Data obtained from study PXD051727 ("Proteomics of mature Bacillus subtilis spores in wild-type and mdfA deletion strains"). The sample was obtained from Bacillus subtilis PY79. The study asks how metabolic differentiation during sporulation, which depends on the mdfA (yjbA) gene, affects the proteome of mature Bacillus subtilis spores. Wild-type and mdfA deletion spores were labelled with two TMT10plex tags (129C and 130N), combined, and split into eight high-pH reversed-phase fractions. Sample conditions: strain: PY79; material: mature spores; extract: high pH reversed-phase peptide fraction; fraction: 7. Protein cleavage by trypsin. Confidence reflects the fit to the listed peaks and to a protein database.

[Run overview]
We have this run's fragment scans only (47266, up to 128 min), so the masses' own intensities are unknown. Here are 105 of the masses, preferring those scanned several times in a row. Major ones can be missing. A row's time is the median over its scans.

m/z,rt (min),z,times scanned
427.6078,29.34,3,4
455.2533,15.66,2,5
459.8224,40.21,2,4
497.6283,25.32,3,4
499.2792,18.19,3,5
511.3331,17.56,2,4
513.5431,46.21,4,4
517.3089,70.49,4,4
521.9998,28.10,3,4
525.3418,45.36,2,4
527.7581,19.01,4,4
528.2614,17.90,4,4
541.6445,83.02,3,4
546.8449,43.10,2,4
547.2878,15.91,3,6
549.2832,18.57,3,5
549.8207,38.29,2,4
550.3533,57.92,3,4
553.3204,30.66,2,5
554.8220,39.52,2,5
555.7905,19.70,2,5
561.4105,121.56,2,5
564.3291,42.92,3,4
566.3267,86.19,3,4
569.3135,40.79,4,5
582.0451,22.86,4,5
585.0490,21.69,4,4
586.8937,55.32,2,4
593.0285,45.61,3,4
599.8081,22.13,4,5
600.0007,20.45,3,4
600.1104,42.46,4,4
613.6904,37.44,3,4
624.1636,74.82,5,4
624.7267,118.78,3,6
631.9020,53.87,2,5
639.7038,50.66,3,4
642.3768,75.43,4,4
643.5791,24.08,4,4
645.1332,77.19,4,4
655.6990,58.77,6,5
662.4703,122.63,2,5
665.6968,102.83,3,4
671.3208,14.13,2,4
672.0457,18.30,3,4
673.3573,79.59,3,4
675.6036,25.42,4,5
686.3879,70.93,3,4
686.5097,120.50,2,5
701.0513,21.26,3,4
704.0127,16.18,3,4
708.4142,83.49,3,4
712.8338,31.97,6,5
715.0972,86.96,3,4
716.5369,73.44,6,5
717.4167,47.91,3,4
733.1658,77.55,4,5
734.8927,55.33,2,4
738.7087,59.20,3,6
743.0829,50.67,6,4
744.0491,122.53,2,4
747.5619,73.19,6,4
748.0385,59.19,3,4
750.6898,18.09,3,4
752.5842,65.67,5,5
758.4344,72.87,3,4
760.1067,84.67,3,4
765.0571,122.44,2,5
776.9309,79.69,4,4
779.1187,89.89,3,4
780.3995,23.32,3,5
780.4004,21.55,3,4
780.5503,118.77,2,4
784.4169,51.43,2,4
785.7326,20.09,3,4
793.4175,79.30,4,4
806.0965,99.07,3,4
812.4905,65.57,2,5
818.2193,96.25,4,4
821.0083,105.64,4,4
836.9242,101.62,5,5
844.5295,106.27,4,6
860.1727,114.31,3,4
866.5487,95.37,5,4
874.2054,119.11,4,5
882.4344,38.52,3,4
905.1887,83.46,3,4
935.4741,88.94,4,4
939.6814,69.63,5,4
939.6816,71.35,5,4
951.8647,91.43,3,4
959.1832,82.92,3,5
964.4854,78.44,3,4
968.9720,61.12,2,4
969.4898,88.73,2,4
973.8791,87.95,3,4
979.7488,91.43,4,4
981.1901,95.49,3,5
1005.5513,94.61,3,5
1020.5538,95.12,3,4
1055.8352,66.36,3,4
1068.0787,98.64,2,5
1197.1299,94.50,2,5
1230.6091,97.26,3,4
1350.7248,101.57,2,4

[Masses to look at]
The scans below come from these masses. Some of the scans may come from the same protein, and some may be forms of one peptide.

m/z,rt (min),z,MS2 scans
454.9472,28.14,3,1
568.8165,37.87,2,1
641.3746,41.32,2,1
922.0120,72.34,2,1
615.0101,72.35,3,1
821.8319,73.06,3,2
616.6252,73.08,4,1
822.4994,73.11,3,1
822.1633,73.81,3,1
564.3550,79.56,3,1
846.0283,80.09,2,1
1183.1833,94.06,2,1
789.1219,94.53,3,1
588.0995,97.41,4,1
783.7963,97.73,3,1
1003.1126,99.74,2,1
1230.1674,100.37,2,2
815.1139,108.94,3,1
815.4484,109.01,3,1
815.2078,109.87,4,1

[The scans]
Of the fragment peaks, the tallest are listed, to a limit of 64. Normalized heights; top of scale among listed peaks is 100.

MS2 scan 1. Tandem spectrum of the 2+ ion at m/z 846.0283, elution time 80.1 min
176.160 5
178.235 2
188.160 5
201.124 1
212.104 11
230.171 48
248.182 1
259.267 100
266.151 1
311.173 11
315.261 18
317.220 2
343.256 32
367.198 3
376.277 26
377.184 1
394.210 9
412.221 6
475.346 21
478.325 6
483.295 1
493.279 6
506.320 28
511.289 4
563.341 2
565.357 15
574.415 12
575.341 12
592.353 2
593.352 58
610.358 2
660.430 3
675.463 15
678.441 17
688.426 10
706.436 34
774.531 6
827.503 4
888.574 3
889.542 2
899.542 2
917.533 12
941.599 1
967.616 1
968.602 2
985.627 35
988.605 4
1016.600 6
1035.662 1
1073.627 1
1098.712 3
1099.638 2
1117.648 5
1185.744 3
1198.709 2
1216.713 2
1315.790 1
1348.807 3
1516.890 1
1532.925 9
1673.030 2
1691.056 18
Peaks accounted for: 376.277 [y1 +K[TMT6plex]] | 475.346 [y2 +V] | 574.415 [y3 +V] | 675.463 [y4 +T] | 774.531 [y5 +V] | 888.574 [y6 +N] | 985.627 [y7 +P] | 1098.712 [y8 +L] | 1185.744 [y9 +S] | 1348.807 [y10 +Y] | 343.256 [b1 +[TMT6plex]-L] | 506.320 [b2 +Y] | 593.352 [b3 +S] | 706.436 [b4 +L] | 917.533 [b6 +PN] | 1016.600 [b7 +V] | 1117.648 [b8 +T] | 1216.713 [b9 +V] | 1315.790 [b10 +V] | 967.616 [y7-H2O] | 968.602 [y7-NH3] | 575.341 [b3-H2O] | 688.426 [b4-H2O] | 1099.638 [b8-H2O] | 1198.709 [b9-H2O] | 315.261 [a1] | 478.325 [a2] | 565.357 [a3] | 678.441 [a4] | 889.542 [a6] | 988.605 [a7] | 1691.056 [precursor] | 201.124 [internal SL] | 212.104 [internal PN] | 311.173 [internal PNV] | 412.221 [internal SLPN] | 511.289 [internal PNVTV] | 610.358 [internal PNVTVV] | 230.171 [intact tag]
Ranked matches:
* [TMT6plex]-LYSLPNVTVVK[TMT6plex] 99%
Protein: NADH dehydrogenase (ahpF, P42974)

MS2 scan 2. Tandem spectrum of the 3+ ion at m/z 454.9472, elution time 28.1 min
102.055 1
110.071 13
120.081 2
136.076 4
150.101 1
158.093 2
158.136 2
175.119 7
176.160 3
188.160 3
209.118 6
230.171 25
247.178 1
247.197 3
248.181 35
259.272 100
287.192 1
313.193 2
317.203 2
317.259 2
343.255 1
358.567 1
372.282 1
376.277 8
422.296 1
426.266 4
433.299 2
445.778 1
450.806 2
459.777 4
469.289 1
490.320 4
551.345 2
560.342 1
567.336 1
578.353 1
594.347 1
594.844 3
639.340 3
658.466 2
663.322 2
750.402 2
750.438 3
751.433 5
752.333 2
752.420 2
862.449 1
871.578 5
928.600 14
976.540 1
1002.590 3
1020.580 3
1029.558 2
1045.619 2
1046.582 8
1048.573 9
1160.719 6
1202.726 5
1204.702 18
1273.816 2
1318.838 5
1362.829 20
Peaks accounted for: 175.119 [y1 +R] | 663.322 [y6] | 1020.580 [y7 +K[TMT6plex]] | 343.255 [b1 +[TMT6plex]-I] | 871.578 [b4 +K[TMT6plex]GN] | 928.600 [b5 +G] | 158.093 [y1-NH3] | 1362.829 [precursor] | 136.076 [immonium Y] | 230.171 [intact tag]
Ranked matches:
* [TMT6plex]-IK[TMT6plex]GNGPYR 85%
Protein: Uncharacterized protein YojF (yojF, O31858)

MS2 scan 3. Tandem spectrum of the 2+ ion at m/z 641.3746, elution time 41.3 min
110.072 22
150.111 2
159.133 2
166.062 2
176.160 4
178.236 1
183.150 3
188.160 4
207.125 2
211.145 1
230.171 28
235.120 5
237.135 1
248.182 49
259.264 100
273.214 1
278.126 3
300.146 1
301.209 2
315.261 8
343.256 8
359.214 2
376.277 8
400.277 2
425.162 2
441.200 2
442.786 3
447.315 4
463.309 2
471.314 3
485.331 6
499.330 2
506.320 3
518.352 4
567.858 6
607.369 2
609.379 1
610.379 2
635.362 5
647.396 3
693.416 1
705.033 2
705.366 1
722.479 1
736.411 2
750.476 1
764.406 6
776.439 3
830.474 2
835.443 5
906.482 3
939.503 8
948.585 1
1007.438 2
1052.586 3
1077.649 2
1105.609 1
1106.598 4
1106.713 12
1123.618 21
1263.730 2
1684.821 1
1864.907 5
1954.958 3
Peaks accounted for: 376.277 [y1 +K[TMT6plex]] | 447.315 [y2 +A] | 518.352 [y3 +A] | 647.396 [y4 +E] | 776.439 [y5 +E] | 939.503 [y6 +Y] | 343.256 [b1 +[TMT6plex]-L] | 506.320 [b2 +Y] | 635.362 [b3 +E] | 764.406 [b4 +E] | 835.443 [b5 +A] | 906.482 [b6 +A] | 315.261 [a1] | 607.369 [a3] | 736.411 [a4] | 230.171 [intact tag]
Ranked matches:
* [TMT6plex]-LYEEAAK[TMT6plex] 99%
Protein: Chaperone protein DnaK (dnaK, P17820)

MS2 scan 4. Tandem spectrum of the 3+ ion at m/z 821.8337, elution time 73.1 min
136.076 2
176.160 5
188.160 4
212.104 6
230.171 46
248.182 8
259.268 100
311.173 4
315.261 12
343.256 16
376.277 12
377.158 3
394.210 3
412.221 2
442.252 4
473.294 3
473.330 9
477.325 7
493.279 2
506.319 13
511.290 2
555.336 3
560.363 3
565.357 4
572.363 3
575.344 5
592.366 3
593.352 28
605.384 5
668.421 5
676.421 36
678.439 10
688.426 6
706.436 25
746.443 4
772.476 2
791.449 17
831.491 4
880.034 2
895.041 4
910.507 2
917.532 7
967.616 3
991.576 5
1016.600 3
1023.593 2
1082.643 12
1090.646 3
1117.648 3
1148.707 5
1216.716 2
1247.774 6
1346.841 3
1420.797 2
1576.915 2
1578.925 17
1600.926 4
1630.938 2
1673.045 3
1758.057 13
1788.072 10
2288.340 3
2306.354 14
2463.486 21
Relative to scan 1, this peptide measures about 772.44 Da heavier. Shared peaks include scan 1's b2, b3, b4, b6, b7, b8, b9 and y1. Shifted by that mass: scan 1's y2 to 1247.774 (y7 here), y3 to 1346.841 (y8 here), y7 to 1758.057 (y12 here).
Peaks accounted for: 376.277 [y1 +K[TMT6plex]] | 477.325 [y2 +T] | 605.384 [y3 +Q] | 676.421 [y4 +A] | 791.449 [y5 +N[Deamidated]] | 1148.707 [y6 +K[TMT6plex]] | 1247.774 [y7 +V] | 1346.841 [y8 +V] | 1758.057 [y12] | 343.256 [b1 +[TMT6plex]-L] | 506.319 [b2 +Y] | 593.352 [b3 +S] | 706.436 [b4 +L] | 917.532 [b6 +PN] | 1016.600 [b7 +V] | 1117.648 [b8 +T] | 1216.716 [b9 +V] | 1673.045 [b11 +VK[TMT6plex]] | 1788.072 [b12 +N[Deamidated]] | 575.344 [b3-H2O] | 688.426 [b4-H2O] | 315.261 [a1] | 565.357 [a3] | 678.439 [a4] | 2463.486 [precursor] | 212.104 [internal PN] | 311.173 [internal PNV] | 412.221 [internal SLPN] | 473.294 [internal K[TMT6plex]N[Deamidated]] | 511.290 [internal PNVTV] | 572.363 [internal VK[TMT6plex]N[Deamidated]] | 136.076 [immonium Y] | 230.171 [intact tag]
Ranked matches:
* [TMT6plex]-LYSLPNVTVVK[TMT6plex]N[Deamidated]AQTK[TMT6plex] 99%
Protein: NADH dehydrogenase (ahpF, P42974)

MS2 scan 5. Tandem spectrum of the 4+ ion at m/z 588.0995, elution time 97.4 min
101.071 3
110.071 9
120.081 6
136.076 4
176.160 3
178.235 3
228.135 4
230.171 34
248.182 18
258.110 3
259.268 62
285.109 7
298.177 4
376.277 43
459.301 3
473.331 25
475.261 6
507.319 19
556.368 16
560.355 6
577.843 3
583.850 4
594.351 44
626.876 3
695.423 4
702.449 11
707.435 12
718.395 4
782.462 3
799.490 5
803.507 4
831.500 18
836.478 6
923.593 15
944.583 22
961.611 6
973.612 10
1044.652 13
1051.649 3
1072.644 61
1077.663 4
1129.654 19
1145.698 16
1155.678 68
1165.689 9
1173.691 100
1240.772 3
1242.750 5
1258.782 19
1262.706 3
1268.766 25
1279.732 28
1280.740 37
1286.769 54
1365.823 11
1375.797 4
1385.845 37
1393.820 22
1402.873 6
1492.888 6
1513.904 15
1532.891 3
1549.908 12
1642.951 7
Peaks accounted for: 376.277 [y1 +K[TMT6plex]] | 507.319 [y2 +M] | 594.351 [y3 +S] | 707.435 [y4 +L] | 836.478 [y5 +E] | 831.500 [b3 +[TMT6plex]-K[TMT6plex]DE] | 944.583 [b4 +L] | 1072.644 [b5 +Q] | 1173.691 [b6 +T] | 1286.769 [b7 +I] | 1385.845 [b8 +V] | 1513.904 [b9 +Q] | 1642.951 [b10 +E] | 1155.678 [b6-H2O] | 1268.766 [b7-H2O] | 803.507 [a3] | 1044.652 [a5] | 1145.698 [a6] | 1258.782 [a7] | 228.135 [internal VQ] | 258.110 [internal QE] | 101.071 [immonium Q] | 230.171 [intact tag]
Ranked matches:
* [TMT6plex]-K[TMT6plex]DELQTIVQELSMK[TMT6plex] 99%
Protein: Chaperone protein DnaK (dnaK, P17820)

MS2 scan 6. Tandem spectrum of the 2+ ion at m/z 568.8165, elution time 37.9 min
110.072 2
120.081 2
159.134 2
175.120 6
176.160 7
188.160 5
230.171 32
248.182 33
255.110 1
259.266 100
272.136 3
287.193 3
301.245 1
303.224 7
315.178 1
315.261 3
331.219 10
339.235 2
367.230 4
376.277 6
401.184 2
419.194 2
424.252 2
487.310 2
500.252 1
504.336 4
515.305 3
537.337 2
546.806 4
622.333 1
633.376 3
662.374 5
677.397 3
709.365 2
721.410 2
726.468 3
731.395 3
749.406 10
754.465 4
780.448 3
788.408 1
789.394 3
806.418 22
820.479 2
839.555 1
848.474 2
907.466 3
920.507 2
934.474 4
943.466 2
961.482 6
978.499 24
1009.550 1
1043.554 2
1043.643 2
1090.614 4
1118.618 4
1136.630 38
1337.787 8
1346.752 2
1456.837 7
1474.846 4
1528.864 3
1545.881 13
Peaks accounted for: 175.120 [y1 +R] | 622.333 [y5] | 709.365 [y6 +S] | 806.418 [y7 +P] | 331.219 [b1 +[TMT6plex]-T] | 515.305 [b3 +PS] | 662.374 [b4 +F] | 749.406 [b5 +S] | 848.474 [b6 +V] | 272.136 [y2-NH3] | 788.408 [y7-H2O] | 789.394 [y7-NH3] | 731.395 [b5-H2O] | 303.224 [a1] | 487.310 [a3] | 721.410 [a5] | 820.479 [a6] | 1136.630 [precursor] | 120.081 [immonium F] | 230.171 [intact tag]
Ranked matches:
* [TMT6plex]-TPSFSVNR 99%
Protein: NADH dehydrogenase (ahpF, P42974)

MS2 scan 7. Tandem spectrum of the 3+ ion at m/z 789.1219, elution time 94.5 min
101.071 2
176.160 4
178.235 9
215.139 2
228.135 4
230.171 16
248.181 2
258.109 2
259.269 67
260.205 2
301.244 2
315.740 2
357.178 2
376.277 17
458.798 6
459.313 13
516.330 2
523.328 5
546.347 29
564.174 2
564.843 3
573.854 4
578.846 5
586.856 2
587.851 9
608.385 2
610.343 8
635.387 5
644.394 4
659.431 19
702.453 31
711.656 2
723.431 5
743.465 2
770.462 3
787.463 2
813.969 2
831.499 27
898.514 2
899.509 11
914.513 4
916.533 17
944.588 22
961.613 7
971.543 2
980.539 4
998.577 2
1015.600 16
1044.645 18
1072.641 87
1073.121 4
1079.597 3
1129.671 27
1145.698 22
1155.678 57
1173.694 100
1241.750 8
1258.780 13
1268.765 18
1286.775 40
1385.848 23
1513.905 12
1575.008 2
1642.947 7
Against scan 5, this peptide measures about 15.97 Da heavier. Shared peaks include that scan's b4, b5, b6, b7, b8, b9, b10 and y1.
Peaks accounted for: 376.277 [y1 +K[TMT6plex]] | 610.343 [y3 +SM[Oxidation]] | 723.431 [y4 +L] | 980.539 [y6 +QE] | 1079.597 [y7 +V] | 702.453 [b2 +[TMT6plex]-K[TMT6plex]D] | 831.499 [b3 +E] | 944.588 [b4 +L] | 1072.641 [b5 +Q] | 1173.694 [b6 +T] | 1286.775 [b7 +I] | 1385.848 [b8 +V] | 1513.905 [b9 +Q] | 1642.947 [b10 +E] | 459.313 [y2-CH4SO] | 546.347 [y3-CH4SO] | 659.431 [y4-CH4SO] | 916.533 [y6-CH4SO] | 1015.600 [y7-CH4SO] | 1155.678 [b6-H2O] | 1268.765 [b7-H2O] | 635.387 [b7-NH3 2+] | 1044.645 [a5] | 1145.698 [a6] | 1258.780 [a7] | 215.139 [internal TI] | 228.135 [internal VQ] | 258.109 [internal QE] | 357.178 [internal VQE] | 101.071 [immonium Q] | 230.171 [intact tag]
Ranked matches:
* [TMT6plex]-K[TMT6plex]DELQTIVQELSM[Oxidation]K[TMT6plex] 99%
Protein: Chaperone protein DnaK (dnaK, P17820)

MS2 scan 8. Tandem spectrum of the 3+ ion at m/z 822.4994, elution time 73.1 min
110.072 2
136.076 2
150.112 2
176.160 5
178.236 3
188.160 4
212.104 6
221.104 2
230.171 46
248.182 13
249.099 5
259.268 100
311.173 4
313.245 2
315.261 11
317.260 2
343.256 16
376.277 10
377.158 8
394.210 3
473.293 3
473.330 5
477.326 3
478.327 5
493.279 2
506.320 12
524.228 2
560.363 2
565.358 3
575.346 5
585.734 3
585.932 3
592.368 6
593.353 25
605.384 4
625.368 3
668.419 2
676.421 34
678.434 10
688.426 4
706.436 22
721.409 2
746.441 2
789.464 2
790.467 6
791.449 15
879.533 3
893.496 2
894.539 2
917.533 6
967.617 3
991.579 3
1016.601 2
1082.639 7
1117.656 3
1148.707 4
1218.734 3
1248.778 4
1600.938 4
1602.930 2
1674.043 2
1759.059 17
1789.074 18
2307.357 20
Peaks accounted for: 376.277 [y1 +K[TMT6plex]] | 477.326 [y2 +T] | 605.384 [y3 +Q] | 676.421 [y4 +A] | 791.449 [y5 +N[Deamidated]] | 1148.707 [y6 +K[TMT6plex]] | 879.533 [y12 2+] | 343.256 [b1 +[TMT6plex]-L] | 506.320 [b2 +Y] | 593.353 [b3 +S] | 706.436 [b4 +L] | 917.533 [b6 +PN] | 1016.601 [b7 +V] | 1117.656 [b8 +T] | 894.539 [b12 2+] | 575.346 [b3-H2O] | 688.426 [b4-H2O] | 315.261 [a1] | 478.327 [a2] | 565.358 [a3] | 311.173 [internal PNV] | 136.076 [immonium Y] | 230.171 [intact tag]
Ranked matches:
* [TMT6plex]-LYSLPNVTVVK[TMT6plex]N[Deamidated]AQTK[TMT6plex] via the M+2 peak 90%
Protein: NADH dehydrogenase (ahpF, P42974)

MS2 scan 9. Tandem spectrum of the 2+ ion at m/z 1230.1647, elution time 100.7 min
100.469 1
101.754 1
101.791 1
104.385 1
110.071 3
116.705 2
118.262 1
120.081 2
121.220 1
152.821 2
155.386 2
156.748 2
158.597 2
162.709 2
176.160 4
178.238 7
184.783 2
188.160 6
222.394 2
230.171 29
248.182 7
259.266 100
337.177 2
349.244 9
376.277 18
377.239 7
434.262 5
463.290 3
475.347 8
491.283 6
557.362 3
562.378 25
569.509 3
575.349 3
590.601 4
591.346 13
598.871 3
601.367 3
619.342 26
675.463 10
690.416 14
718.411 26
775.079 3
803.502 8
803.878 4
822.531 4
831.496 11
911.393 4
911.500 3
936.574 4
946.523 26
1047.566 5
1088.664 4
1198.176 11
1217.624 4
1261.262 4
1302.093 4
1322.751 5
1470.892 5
Peaks accounted for: 376.277 [y1 +K[TMT6plex]] | 475.347 [y2 +V] | 562.378 [y3 +S] | 675.463 [y4 +I] | 822.531 [y5 +F] | 936.574 [y6 +N] | 377.239 [b1 +[TMT6plex]-F] | 434.262 [b2 +G] | 491.283 [b3 +G] | 619.342 [b4 +Q] | 718.411 [b5 +V] | 831.496 [b6 +L] | 946.523 [b7 +D] | 1047.566 [b8 +T] | 349.244 [a1] | 463.290 [a3] | 591.346 [a4] | 690.416 [a5] | 803.502 [a6] | 1198.176 [precursor-CH4SO 2+] | 120.081 [immonium F] | 230.171 [intact tag]
Ranked matches:
* [TMT6plex]-FGGQVLDTM[Oxidation]SIENFISVK[TMT6plex] 99%
Protein: NADH dehydrogenase (ahpF, P42974)

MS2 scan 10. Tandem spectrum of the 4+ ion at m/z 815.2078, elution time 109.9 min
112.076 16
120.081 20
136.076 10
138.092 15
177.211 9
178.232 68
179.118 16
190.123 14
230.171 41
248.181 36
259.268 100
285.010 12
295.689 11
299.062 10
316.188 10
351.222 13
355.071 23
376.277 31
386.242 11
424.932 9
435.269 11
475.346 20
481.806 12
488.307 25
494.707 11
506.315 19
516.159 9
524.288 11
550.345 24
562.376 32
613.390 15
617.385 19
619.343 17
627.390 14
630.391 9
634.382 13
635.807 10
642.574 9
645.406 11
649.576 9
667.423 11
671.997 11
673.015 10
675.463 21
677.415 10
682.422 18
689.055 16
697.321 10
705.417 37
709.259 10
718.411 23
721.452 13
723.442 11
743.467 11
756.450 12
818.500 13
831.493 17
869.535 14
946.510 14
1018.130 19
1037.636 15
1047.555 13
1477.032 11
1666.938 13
Peaks accounted for: 376.277 [y1 +K[TMT6plex]] | 619.343 [b4] | 718.411 [b5 +V] | 831.493 [b6 +L] | 946.510 [b7 +D] | 1047.555 [b8 +T] | 120.081 [immonium F] | 230.171 [intact tag]
Ranked matches:
* [TMT6plex]-FGGQVLDTMSIENFISVK[TMT6plex]ATEGPK[TMT6plex] via the M+2 peak 80%
Protein: NADH dehydrogenase (ahpF, P42974), if the peptide is right

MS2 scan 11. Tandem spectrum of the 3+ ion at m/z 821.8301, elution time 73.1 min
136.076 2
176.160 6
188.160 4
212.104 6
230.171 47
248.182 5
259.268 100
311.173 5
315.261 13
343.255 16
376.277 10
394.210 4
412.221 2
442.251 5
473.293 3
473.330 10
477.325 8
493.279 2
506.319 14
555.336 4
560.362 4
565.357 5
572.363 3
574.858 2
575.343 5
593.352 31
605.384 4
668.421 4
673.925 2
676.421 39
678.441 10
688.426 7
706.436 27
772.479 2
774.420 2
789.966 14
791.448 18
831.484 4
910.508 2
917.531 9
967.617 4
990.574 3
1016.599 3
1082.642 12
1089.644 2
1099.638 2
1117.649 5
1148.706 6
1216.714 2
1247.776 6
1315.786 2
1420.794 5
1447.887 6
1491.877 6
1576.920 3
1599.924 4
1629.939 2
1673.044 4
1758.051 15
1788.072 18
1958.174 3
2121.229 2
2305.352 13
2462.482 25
Same precursor as scan 4 and at about the same time. Recurring here: scan 4's y1, y2, y3, y4, y5, y6, y7 and y12.
Peaks accounted for: 376.277 [y1 +K[TMT6plex]] | 477.325 [y2 +T] | 605.384 [y3 +Q] | 676.421 [y4 +A] | 791.448 [y5 +N[Deamidated]] | 1148.706 [y6 +K[TMT6plex]] | 574.858 [y6 2+] | 1247.776 [y7 +V] | 673.925 [y8 2+ +V] | 1447.887 [y9 +T] | 1758.051 [y12 +PNV] | 1958.174 [y14 +SL] | 2121.229 [y15 +Y] | 343.255 [b1 +[TMT6plex]-L] | 506.319 [b2 +Y] | 593.352 [b3 +S] | 706.436 [b4 +L] | 917.531 [b6 +PN] | 1016.599 [b7 +V] | 1117.649 [b8 +T] | 1216.714 [b9 +V] | 1315.786 [b10 +V] | 1673.044 [b11 +K[TMT6plex]] | 1788.072 [b12 +N[Deamidated]] | 774.420 [y5-NH3] | 575.343 [b3-H2O] | 688.426 [b4-H2O] | 1099.638 [b8-H2O] | 315.261 [a1] | 565.357 [a3] | 678.441 [a4] | 212.104 [internal PN] | 311.173 [internal PNV] | 412.221 [internal SLPN] | 473.293 [internal K[TMT6plex]N[Deamidated]] | 572.363 [internal VK[TMT6plex]N[Deamidated]] | 136.076 [immonium Y] | 230.171 [intact tag]
Ranked matches:
* [TMT6plex]-LYSLPNVTVVK[TMT6plex]N[Deamidated]AQTK[TMT6plex] 99%
Protein: NADH dehydrogenase (ahpF, P42974)

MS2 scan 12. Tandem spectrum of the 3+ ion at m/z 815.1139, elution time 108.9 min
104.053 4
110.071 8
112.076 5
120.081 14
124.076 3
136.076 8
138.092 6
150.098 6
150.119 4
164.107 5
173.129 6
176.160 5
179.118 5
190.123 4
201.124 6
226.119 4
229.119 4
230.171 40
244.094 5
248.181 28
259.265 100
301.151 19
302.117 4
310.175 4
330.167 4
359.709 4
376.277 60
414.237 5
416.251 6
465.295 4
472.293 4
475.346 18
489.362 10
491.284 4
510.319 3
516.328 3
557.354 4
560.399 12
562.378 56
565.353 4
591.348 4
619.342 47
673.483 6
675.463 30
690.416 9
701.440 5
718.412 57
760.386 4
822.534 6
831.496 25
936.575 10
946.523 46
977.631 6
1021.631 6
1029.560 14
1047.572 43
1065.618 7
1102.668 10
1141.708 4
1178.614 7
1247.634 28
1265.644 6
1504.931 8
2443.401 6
Against scan 9, the neutral mass is about 15.99 Da lighter. Shared peaks include scan 9's b7, b8, y1, y2, y3, y4, y5 and y6.
Peaks accounted for: 376.277 [y1 +K[TMT6plex]] | 475.346 [y2 +V] | 562.378 [y3 +S] | 675.463 [y4 +I] | 822.534 [y5 +F] | 936.575 [y6 +N] | 1065.618 [y7 +E] | 491.284 [b3 +[TMT6plex]-FGG] | 619.342 [b4 +Q] | 718.412 [b5 +V] | 831.496 [b6 +L] | 946.523 [b7 +D] | 1047.572 [b8 +T] | 1178.614 [b9 +M] | 1265.644 [b10 +S] | 416.251 [b2-H2O] | 1029.560 [b8-H2O] | 1247.634 [b10-H2O] | 591.348 [a4] | 690.416 [a5] | 173.129 [internal SI-CO] | 201.124 [internal SI] | 229.119 [internal LD] | 244.094 [internal EN] | 330.167 [internal LDT] | 104.053 [immonium M] | 120.081 [immonium F] | 230.171 [intact tag]
Ranked matches:
* [TMT6plex]-FGGQVLDTMSIENFISVK[TMT6plex] 99%
Protein: NADH dehydrogenase (ahpF, P42974)

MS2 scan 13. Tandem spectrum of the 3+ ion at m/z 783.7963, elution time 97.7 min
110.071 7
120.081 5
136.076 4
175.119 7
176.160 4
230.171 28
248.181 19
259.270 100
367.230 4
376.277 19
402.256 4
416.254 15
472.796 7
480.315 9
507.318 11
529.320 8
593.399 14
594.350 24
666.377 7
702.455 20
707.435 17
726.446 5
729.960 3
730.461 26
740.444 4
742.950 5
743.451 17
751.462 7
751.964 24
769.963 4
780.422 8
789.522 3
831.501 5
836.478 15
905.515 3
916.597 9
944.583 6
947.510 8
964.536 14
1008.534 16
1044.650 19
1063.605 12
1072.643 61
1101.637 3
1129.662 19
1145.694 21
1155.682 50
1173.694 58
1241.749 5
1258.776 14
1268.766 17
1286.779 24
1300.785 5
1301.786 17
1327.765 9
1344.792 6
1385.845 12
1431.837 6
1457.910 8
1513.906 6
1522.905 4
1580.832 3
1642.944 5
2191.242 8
The same neutral mass as scan 5, in a different charge state and at about the same time. Recurring here: that scan's b8, b9, b10, y1, y2, y3, y4 and y5.
Peaks accounted for: 376.277 [y1 +K[TMT6plex]] | 507.318 [y2 +M] | 594.350 [y3 +S] | 707.435 [y4 +L] | 836.478 [y5 +E] | 964.536 [y6 +Q] | 1063.605 [y7 +V] | 702.455 [b2 +[TMT6plex]-K[TMT6plex]D] | 831.501 [b3 +E] | 416.254 [b3 2+] | 944.583 [b4 +L] | 472.796 [b4 2+] | 1072.643 [b5 +Q] | 1173.694 [b6 +T] | 1286.779 [b7 +I] | 1385.845 [b8 +V] | 1513.906 [b9 +Q] | 1642.944 [b10 +E] | 947.510 [y6-NH3] | 1155.682 [b6-H2O] | 1268.766 [b7-H2O] | 1044.650 [a5] | 1145.694 [a6] | 1258.776 [a7] | 230.171 [intact tag]
Ranked matches:
* [TMT6plex]-K[TMT6plex]DELQTIVQELSMK[TMT6plex] 99%
Protein: Chaperone protein DnaK (dnaK, P17820)

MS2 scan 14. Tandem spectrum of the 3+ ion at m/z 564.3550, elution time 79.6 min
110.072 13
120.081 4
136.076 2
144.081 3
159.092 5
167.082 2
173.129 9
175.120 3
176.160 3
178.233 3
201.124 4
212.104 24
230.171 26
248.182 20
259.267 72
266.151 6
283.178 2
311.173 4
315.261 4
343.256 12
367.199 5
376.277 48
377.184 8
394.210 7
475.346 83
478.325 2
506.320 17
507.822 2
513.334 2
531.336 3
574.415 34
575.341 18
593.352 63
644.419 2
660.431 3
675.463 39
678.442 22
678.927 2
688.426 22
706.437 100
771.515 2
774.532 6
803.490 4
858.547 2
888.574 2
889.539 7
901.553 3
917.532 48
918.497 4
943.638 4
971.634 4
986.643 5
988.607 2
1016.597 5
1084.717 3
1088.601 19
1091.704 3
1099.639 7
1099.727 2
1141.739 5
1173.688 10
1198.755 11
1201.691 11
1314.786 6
Same neutral mass as scan 1, in a different charge state. Shared peaks include scan 1's b6, b7, y1, y2, y3, y4, y5 and y6.
Peaks accounted for: 376.277 [y1 +K[TMT6plex]] | 475.346 [y2 +V] | 574.415 [y3 +V] | 675.463 [y4 +T] | 774.532 [y5 +V] | 888.574 [y6 +N] | 343.256 [b1 +[TMT6plex]-L] | 506.320 [b2 +Y] | 593.352 [b3 +S] | 706.437 [b4 +L] | 803.490 [b5 +P] | 917.532 [b6 +N] | 1016.597 [b7 +V] | 575.341 [b3-H2O] | 688.426 [b4-H2O] | 1099.639 [b8-H2O] | 315.261 [a1] | 478.325 [a2] | 678.442 [a4] | 889.539 [a6] | 988.607 [a7] | 173.129 [internal SL-CO] | 201.124 [internal SL] | 212.104 [internal PN] | 311.173 [internal PNV] | 136.076 [immonium Y] | 230.171 [intact tag]
Ranked matches:
* [TMT6plex]-LYSLPNVTVVK[TMT6plex] 99%
Protein: NADH dehydrogenase (ahpF, P42974)

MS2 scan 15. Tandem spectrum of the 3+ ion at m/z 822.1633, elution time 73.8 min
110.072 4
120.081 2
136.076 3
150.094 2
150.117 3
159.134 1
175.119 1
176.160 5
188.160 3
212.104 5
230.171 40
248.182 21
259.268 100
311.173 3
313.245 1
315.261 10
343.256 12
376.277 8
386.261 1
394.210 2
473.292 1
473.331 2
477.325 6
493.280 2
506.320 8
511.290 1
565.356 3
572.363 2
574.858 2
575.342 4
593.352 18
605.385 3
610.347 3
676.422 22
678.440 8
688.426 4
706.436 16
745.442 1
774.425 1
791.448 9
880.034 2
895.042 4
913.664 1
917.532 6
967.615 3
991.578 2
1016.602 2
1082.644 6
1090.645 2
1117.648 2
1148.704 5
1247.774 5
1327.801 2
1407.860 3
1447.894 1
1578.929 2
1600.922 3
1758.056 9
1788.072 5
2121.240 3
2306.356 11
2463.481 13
Peaks accounted for: 376.277 [y1 +K[TMT6plex]] | 477.325 [y2 +T] | 605.385 [y3 +Q] | 676.422 [y4 +A] | 791.448 [y5 +N[Deamidated]] | 1148.704 [y6 +K[TMT6plex]] | 574.858 [y6 2+] | 1247.774 [y7 +V] | 1447.894 [y9 +TV] | 1758.056 [y12 +PNV] | 2121.240 [y15 +YSL] | 343.256 [b1 +[TMT6plex]-L] | 506.320 [b2 +Y] | 593.352 [b3 +S] | 706.436 [b4 +L] | 917.532 [b6 +PN] | 1016.602 [b7 +V] | 1117.648 [b8 +T] | 1788.072 [b12] | 774.425 [y5-NH3] | 575.342 [b3-H2O] | 688.426 [b4-H2O] | 315.261 [a1] | 565.356 [a3] | 678.440 [a4] | 2463.481 [precursor] | 311.173 [internal PNV] | 511.290 [internal PNVTV] | 572.363 [internal VK[TMT6plex]N[Deamidated]] | 136.076 [immonium Y] | 230.171 [intact tag]
Ranked matches:
* [TMT6plex]-LYSLPNVTVVK[TMT6plex]N[Deamidated]AQTK[TMT6plex] via the M+1 peak 90%
Protein: NADH dehydrogenase (ahpF, P42974)

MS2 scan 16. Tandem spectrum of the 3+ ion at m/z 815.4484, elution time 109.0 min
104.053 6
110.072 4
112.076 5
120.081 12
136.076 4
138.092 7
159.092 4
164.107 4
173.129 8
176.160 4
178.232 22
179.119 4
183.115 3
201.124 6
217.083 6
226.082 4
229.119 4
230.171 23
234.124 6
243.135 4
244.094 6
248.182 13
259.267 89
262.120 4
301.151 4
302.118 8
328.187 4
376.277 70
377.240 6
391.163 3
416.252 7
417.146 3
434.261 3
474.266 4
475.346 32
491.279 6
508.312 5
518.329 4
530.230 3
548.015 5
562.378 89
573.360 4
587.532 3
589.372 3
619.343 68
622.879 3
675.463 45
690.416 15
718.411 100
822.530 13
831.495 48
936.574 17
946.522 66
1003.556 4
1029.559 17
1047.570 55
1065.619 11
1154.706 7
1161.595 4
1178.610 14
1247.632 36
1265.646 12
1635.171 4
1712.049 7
Peaks accounted for: 376.277 [y1 +K[TMT6plex]] | 475.346 [y2 +V] | 562.378 [y3 +S] | 675.463 [y4 +I] | 822.530 [y5 +F] | 936.574 [y6 +N] | 1065.619 [y7 +E] | 377.240 [b1 +[TMT6plex]-F] | 434.261 [b2 +G] | 491.279 [b3 +G] | 619.343 [b4 +Q] | 718.411 [b5 +V] | 831.495 [b6 +L] | 946.522 [b7 +D] | 1047.570 [b8 +T] | 1178.610 [b9 +M] | 1265.646 [b10 +S] | 416.252 [b2-H2O] | 1029.559 [b8-H2O] | 1161.595 [b9-NH3] | 1247.632 [b10-H2O] | 690.416 [a5] | 173.129 [internal SI-CO] | 183.115 [internal SI-H2O] | 201.124 [internal SI] | 217.083 [internal DT] | 226.082 [internal EN-H2O] | 229.119 [internal LD] | 234.124 [internal NF-CO] | 243.135 [internal IE] | 244.094 [internal EN] | 262.120 [internal NF] | 328.187 [internal VLD] | 391.163 [internal ENF] | 104.053 [immonium M] | 120.081 [immonium F] | 230.171 [intact tag]
Ranked matches:
* [TMT6plex]-FGGQVLDTMSIENFISVK[TMT6plex] via the M+1 peak 99%
Protein: NADH dehydrogenase (ahpF, P42974)

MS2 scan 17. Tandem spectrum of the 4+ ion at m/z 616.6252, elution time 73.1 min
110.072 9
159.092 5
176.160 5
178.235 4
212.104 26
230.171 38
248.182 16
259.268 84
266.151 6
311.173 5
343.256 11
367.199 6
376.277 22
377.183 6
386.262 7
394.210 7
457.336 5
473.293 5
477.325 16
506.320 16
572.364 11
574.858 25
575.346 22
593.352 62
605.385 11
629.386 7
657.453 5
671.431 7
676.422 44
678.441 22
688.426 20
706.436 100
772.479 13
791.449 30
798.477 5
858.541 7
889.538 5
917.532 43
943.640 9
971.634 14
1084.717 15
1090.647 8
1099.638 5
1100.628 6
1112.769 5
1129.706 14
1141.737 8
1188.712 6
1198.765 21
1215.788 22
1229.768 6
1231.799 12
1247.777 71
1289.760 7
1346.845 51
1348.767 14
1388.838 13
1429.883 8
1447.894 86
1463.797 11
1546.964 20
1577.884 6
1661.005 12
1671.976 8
The same neutral mass as scan 11, in a different charge state and at about the same time. Recurring here: that scan's y1, y2, y3, y4, y5, y6 2+, y7 and y9.
Peaks accounted for: 376.277 [y1 +K[TMT6plex]] | 477.325 [y2 +T] | 605.385 [y3 +Q] | 676.422 [y4 +A] | 791.449 [y5 +N[Deamidated]] | 574.858 [y6 2+ +K[TMT6plex]] | 1247.777 [y7 +V] | 1346.845 [y8 +V] | 1447.894 [y9 +T] | 1546.964 [y10 +V] | 1661.005 [y11 +N] | 343.256 [b1 +[TMT6plex]-L] | 506.320 [b2 +Y] | 593.352 [b3 +S] | 706.436 [b4 +L] | 917.532 [b6 +PN] | 1229.768 [y7-H2O] | 1429.883 [y9-H2O] | 575.346 [b3-H2O] | 688.426 [b4-H2O] | 1099.638 [b8-H2O] | 1100.628 [b8-NH3] | 678.441 [a4] | 889.538 [a6] | 212.104 [internal PN] | 311.173 [internal PNV] | 457.336 [internal VK[TMT6plex]] | 473.293 [internal K[TMT6plex]N[Deamidated]] | 572.364 [internal VK[TMT6plex]N[Deamidated]] | 657.453 [internal TVVK[TMT6plex]] | 671.431 [internal VVK[TMT6plex]N[Deamidated]] | 230.171 [intact tag]
Ranked matches:
* [TMT6plex]-LYSLPNVTVVK[TMT6plex]N[Deamidated]AQTK[TMT6plex] 99%
Protein: NADH dehydrogenase (ahpF, P42974)

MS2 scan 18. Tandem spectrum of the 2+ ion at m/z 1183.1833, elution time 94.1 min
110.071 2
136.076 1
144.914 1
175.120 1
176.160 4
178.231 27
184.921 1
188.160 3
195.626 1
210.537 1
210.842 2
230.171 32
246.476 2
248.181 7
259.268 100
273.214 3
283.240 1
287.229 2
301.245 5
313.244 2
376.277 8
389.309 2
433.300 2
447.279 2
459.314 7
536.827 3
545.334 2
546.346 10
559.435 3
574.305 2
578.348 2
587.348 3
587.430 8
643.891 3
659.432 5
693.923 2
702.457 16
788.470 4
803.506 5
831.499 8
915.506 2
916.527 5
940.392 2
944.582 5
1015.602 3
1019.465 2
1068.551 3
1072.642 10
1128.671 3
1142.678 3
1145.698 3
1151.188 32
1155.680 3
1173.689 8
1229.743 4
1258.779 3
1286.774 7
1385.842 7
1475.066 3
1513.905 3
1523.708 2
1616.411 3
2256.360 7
The same neutral mass as scan 7, at another charge and at about the same time. The peaks in common include scan 7's b3, b4, b5, b6, b7, b8, b9 and y1.
Peaks accounted for: 376.277 [y1 +K[TMT6plex]] | 587.430 [b1 +[TMT6plex]-K[TMT6plex]] | 702.457 [b2 +D] | 831.499 [b3 +E] | 944.582 [b4 +L] | 1072.642 [b5 +Q] | 1173.689 [b6 +T] | 1286.774 [b7 +I] | 643.891 [b7 2+] | 1385.842 [b8 +V] | 1513.905 [b9 +Q] | 459.314 [y2-CH4SO] | 546.346 [y3-CH4SO] | 659.432 [y4-CH4SO] | 788.470 [y5-CH4SO] | 916.527 [y6-CH4SO] | 1015.602 [y7-CH4SO] | 1155.680 [b6-H2O] | 559.435 [a1] | 803.506 [a3] | 1145.698 [a6] | 1258.779 [a7] | 1151.188 [precursor-CH4SO 2+] | 230.171 [intact tag]
Ranked matches:
* [TMT6plex]-K[TMT6plex]DELQTIVQELSM[Oxidation]K[TMT6plex] 99%
Protein: Chaperone protein DnaK (dnaK, P17820)

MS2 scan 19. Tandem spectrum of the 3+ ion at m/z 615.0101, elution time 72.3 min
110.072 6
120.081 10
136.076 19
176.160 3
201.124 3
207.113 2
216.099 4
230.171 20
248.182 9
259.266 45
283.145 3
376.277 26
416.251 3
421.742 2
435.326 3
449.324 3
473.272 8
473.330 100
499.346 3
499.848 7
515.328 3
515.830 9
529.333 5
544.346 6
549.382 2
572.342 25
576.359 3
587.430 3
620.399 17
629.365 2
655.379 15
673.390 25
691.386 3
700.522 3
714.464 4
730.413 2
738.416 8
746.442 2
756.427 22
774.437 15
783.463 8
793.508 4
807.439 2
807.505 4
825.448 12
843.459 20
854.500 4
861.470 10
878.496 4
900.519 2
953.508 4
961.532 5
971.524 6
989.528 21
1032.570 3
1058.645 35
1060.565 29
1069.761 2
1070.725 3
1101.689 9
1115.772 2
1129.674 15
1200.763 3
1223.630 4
Peaks accounted for: 376.277 [y1 +K[TMT6plex]] | 473.330 [y2 +P] | 620.399 [y3 +F] | 783.463 [y4 +Y] | 854.500 [y5 +A] | 416.251 [b1 +[TMT6plex]-W] | 473.272 [b2 +G] | 572.342 [b3 +V] | 673.390 [b4 +T] | 774.437 [b5 +T] | 861.470 [b6 +S] | 989.528 [b7 +Q] | 1060.565 [b8 +A] | 1223.630 [b9 +Y] | 655.379 [b4-H2O] | 756.427 [b5-H2O] | 843.459 [b6-H2O] | 971.524 [b7-H2O] | 544.346 [a3] | 746.442 [a5] | 961.532 [a7] | 1032.570 [a8] | 201.124 [internal VT] | 216.099 [internal SQ] | 120.081 [immonium F] | 136.076 [immonium Y] | 230.171 [intact tag]
Ranked matches:
* [TMT6plex]-WGVTTSQAYFPK[TMT6plex] 99%
Protein: Uncharacterized ABC transporter ATP-binding protein YkpA (ykpA, O31716)

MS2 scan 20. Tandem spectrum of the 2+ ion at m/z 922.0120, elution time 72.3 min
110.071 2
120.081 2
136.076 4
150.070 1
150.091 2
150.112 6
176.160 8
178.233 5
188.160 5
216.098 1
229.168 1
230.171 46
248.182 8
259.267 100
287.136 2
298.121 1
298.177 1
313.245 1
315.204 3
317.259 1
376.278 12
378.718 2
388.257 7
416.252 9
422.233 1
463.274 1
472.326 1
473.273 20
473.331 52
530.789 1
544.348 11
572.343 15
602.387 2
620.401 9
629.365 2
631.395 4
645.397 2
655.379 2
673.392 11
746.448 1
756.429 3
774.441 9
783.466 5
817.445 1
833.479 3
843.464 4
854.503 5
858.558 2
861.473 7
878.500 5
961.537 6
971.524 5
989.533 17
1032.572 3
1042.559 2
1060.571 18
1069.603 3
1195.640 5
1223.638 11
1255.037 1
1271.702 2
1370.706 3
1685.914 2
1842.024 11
Same neutral mass as scan 19, in a different charge state and at about the same time. Recurring here: scan 19's b7, b8, b9, y1, y2, y3, y4 and y5.
Peaks accounted for: 376.278 [y1 +K[TMT6plex]] | 473.331 [y2 +P] | 620.401 [y3 +F] | 783.466 [y4 +Y] | 854.503 [y5 +A] | 1069.603 [y7 +SQ] | 1271.702 [y9 +TT] | 416.252 [b1 +[TMT6plex]-W] | 473.273 [b2 +G] | 572.343 [b3 +V] | 673.392 [b4 +T] | 774.441 [b5 +T] | 861.473 [b6 +S] | 989.533 [b7 +Q] | 1060.571 [b8 +A] | 1223.638 [b9 +Y] | 1370.706 [b10 +F] | 602.387 [y3-H2O] | 655.379 [b4-H2O] | 756.429 [b5-H2O] | 843.464 [b6-H2O] | 971.524 [b7-H2O] | 1042.559 [b8-H2O] | 388.257 [a1] | 544.348 [a3] | 645.397 [a4] | 746.448 [a5] | 833.479 [a6] | 961.537 [a7] | 1032.572 [a8] | 1195.640 [a9] | 216.098 [internal SQ] | 287.136 [internal SQA] | 120.081 [immonium F] | 136.076 [immonium Y] | 230.171 [intact tag]
Ranked matches:
* [TMT6plex]-WGVTTSQAYFPK[TMT6plex] 99%
Protein: Uncharacterized ABC transporter ATP-binding protein YkpA (ykpA, O31716)

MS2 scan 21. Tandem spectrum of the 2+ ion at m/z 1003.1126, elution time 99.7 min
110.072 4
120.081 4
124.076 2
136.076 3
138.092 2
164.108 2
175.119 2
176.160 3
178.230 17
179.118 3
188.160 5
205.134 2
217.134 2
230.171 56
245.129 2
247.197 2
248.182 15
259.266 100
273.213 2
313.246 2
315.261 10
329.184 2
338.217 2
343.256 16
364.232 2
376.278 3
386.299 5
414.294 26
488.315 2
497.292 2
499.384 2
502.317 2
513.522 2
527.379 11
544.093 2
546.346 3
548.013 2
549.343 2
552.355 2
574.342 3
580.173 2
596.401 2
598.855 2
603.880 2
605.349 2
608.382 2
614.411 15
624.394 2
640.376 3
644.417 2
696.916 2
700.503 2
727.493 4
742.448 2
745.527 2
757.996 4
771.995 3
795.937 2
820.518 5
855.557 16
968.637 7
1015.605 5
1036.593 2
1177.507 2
Peaks accounted for: 820.518 [y5] | 1036.593 [y7 +SE] | 343.256 [b1 +[TMT6plex]-L] | 414.294 [b2 +A] | 527.379 [b3 +I] | 614.411 [b4 +S] | 727.493 [b5 +L] | 855.557 [b6 +Q] | 968.637 [b7 +I] | 596.401 [b4-H2O] | 315.261 [a1] | 386.299 [a2] | 499.384 [a3] | 329.184 [internal SLQ] | 574.342 [internal SEK[TMT6plex]] | 120.081 [immonium F] | 230.171 [intact tag]
Ranked matches:
* [TMT6plex]-LAISLQISEK[TMT6plex]PFTV via the M+1 peak 99%
Protein: Uncharacterized protein YojF (yojF, O31858)

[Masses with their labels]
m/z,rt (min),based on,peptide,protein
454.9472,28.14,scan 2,[TMT6plex]-IK[TMT6plex]GNGPYR,yojF
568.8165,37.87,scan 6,[TMT6plex]-TPSFSVNR,ahpF
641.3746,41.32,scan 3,[TMT6plex]-LYEEAAK[TMT6plex],dnaK
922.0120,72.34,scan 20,[TMT6plex]-WGVTTSQAYFPK[TMT6plex],ykpA
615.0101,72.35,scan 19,[TMT6plex]-WGVTTSQAYFPK[TMT6plex],ykpA
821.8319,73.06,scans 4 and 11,[TMT6plex]-LYSLPNVTVVK[TMT6plex]N[Deamidated]AQTK[TMT6plex],ahpF
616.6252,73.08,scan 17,[TMT6plex]-LYSLPNVTVVK[TMT6plex]N[Deamidated]AQTK[TMT6plex],ahpF
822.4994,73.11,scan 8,[TMT6plex]-LYSLPNVTVVK[TMT6plex]N[Deamidated]AQTK[TMT6plex] via the M+2 peak,ahpF
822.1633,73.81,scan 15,[TMT6plex]-LYSLPNVTVVK[TMT6plex]N[Deamidated]AQTK[TMT6plex] via the M+1 peak,ahpF
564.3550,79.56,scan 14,[TMT6plex]-LYSLPNVTVVK[TMT6plex],ahpF
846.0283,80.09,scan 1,[TMT6plex]-LYSLPNVTVVK[TMT6plex],ahpF
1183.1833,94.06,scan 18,[TMT6plex]-K[TMT6plex]DELQTIVQELSM[Oxidation]K[TMT6plex],dnaK
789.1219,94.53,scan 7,[TMT6plex]-K[TMT6plex]DELQTIVQELSM[Oxidation]K[TMT6plex],dnaK
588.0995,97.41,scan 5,[TMT6plex]-K[TMT6plex]DELQTIVQELSMK[TMT6plex],dnaK
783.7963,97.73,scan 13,[TMT6plex]-K[TMT6plex]DELQTIVQELSMK[TMT6plex],dnaK
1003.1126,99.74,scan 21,[TMT6plex]-LAISLQISEK[TMT6plex]PFTV via the M+1 peak,yojF
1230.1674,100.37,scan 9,[TMT6plex]-FGGQVLDTM[Oxidation]SIENFISVK[TMT6plex],ahpF
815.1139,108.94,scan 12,[TMT6plex]-FGGQVLDTMSIENFISVK[TMT6plex],ahpF
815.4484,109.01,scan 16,[TMT6plex]-FGGQVLDTMSIENFISVK[TMT6plex] via the M+1 peak,ahpF
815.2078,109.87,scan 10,[TMT6plex]-FGGQVLDTMSIENFISVK[TMT6plex]ATEGPK[TMT6plex] via the M+2 peak (uncertain),"ahpF, if the peptide is right"

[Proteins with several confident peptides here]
- Scans 1, 4, 6, 8, 9, 11, 12, 14, 15, 16 and 17: 4 peptides of NADH dehydrogenase (ahpF, P42974). These scans cover residues 61-68, 241-258 and 392-407 of its 509 residues. Scan 10 may belong here too.
- Scans 2 and 21: 2 peptides of Uncharacterized protein YojF (yojF, O31858). These scans cover residues 59-66 and 103-116 of its 116 residues.
- Scans 3, 5, 7, 13 and 18: 2 peptides of Chaperone protein DnaK (dnaK, P17820). These scans cover residues 558-578 of its 611 residues.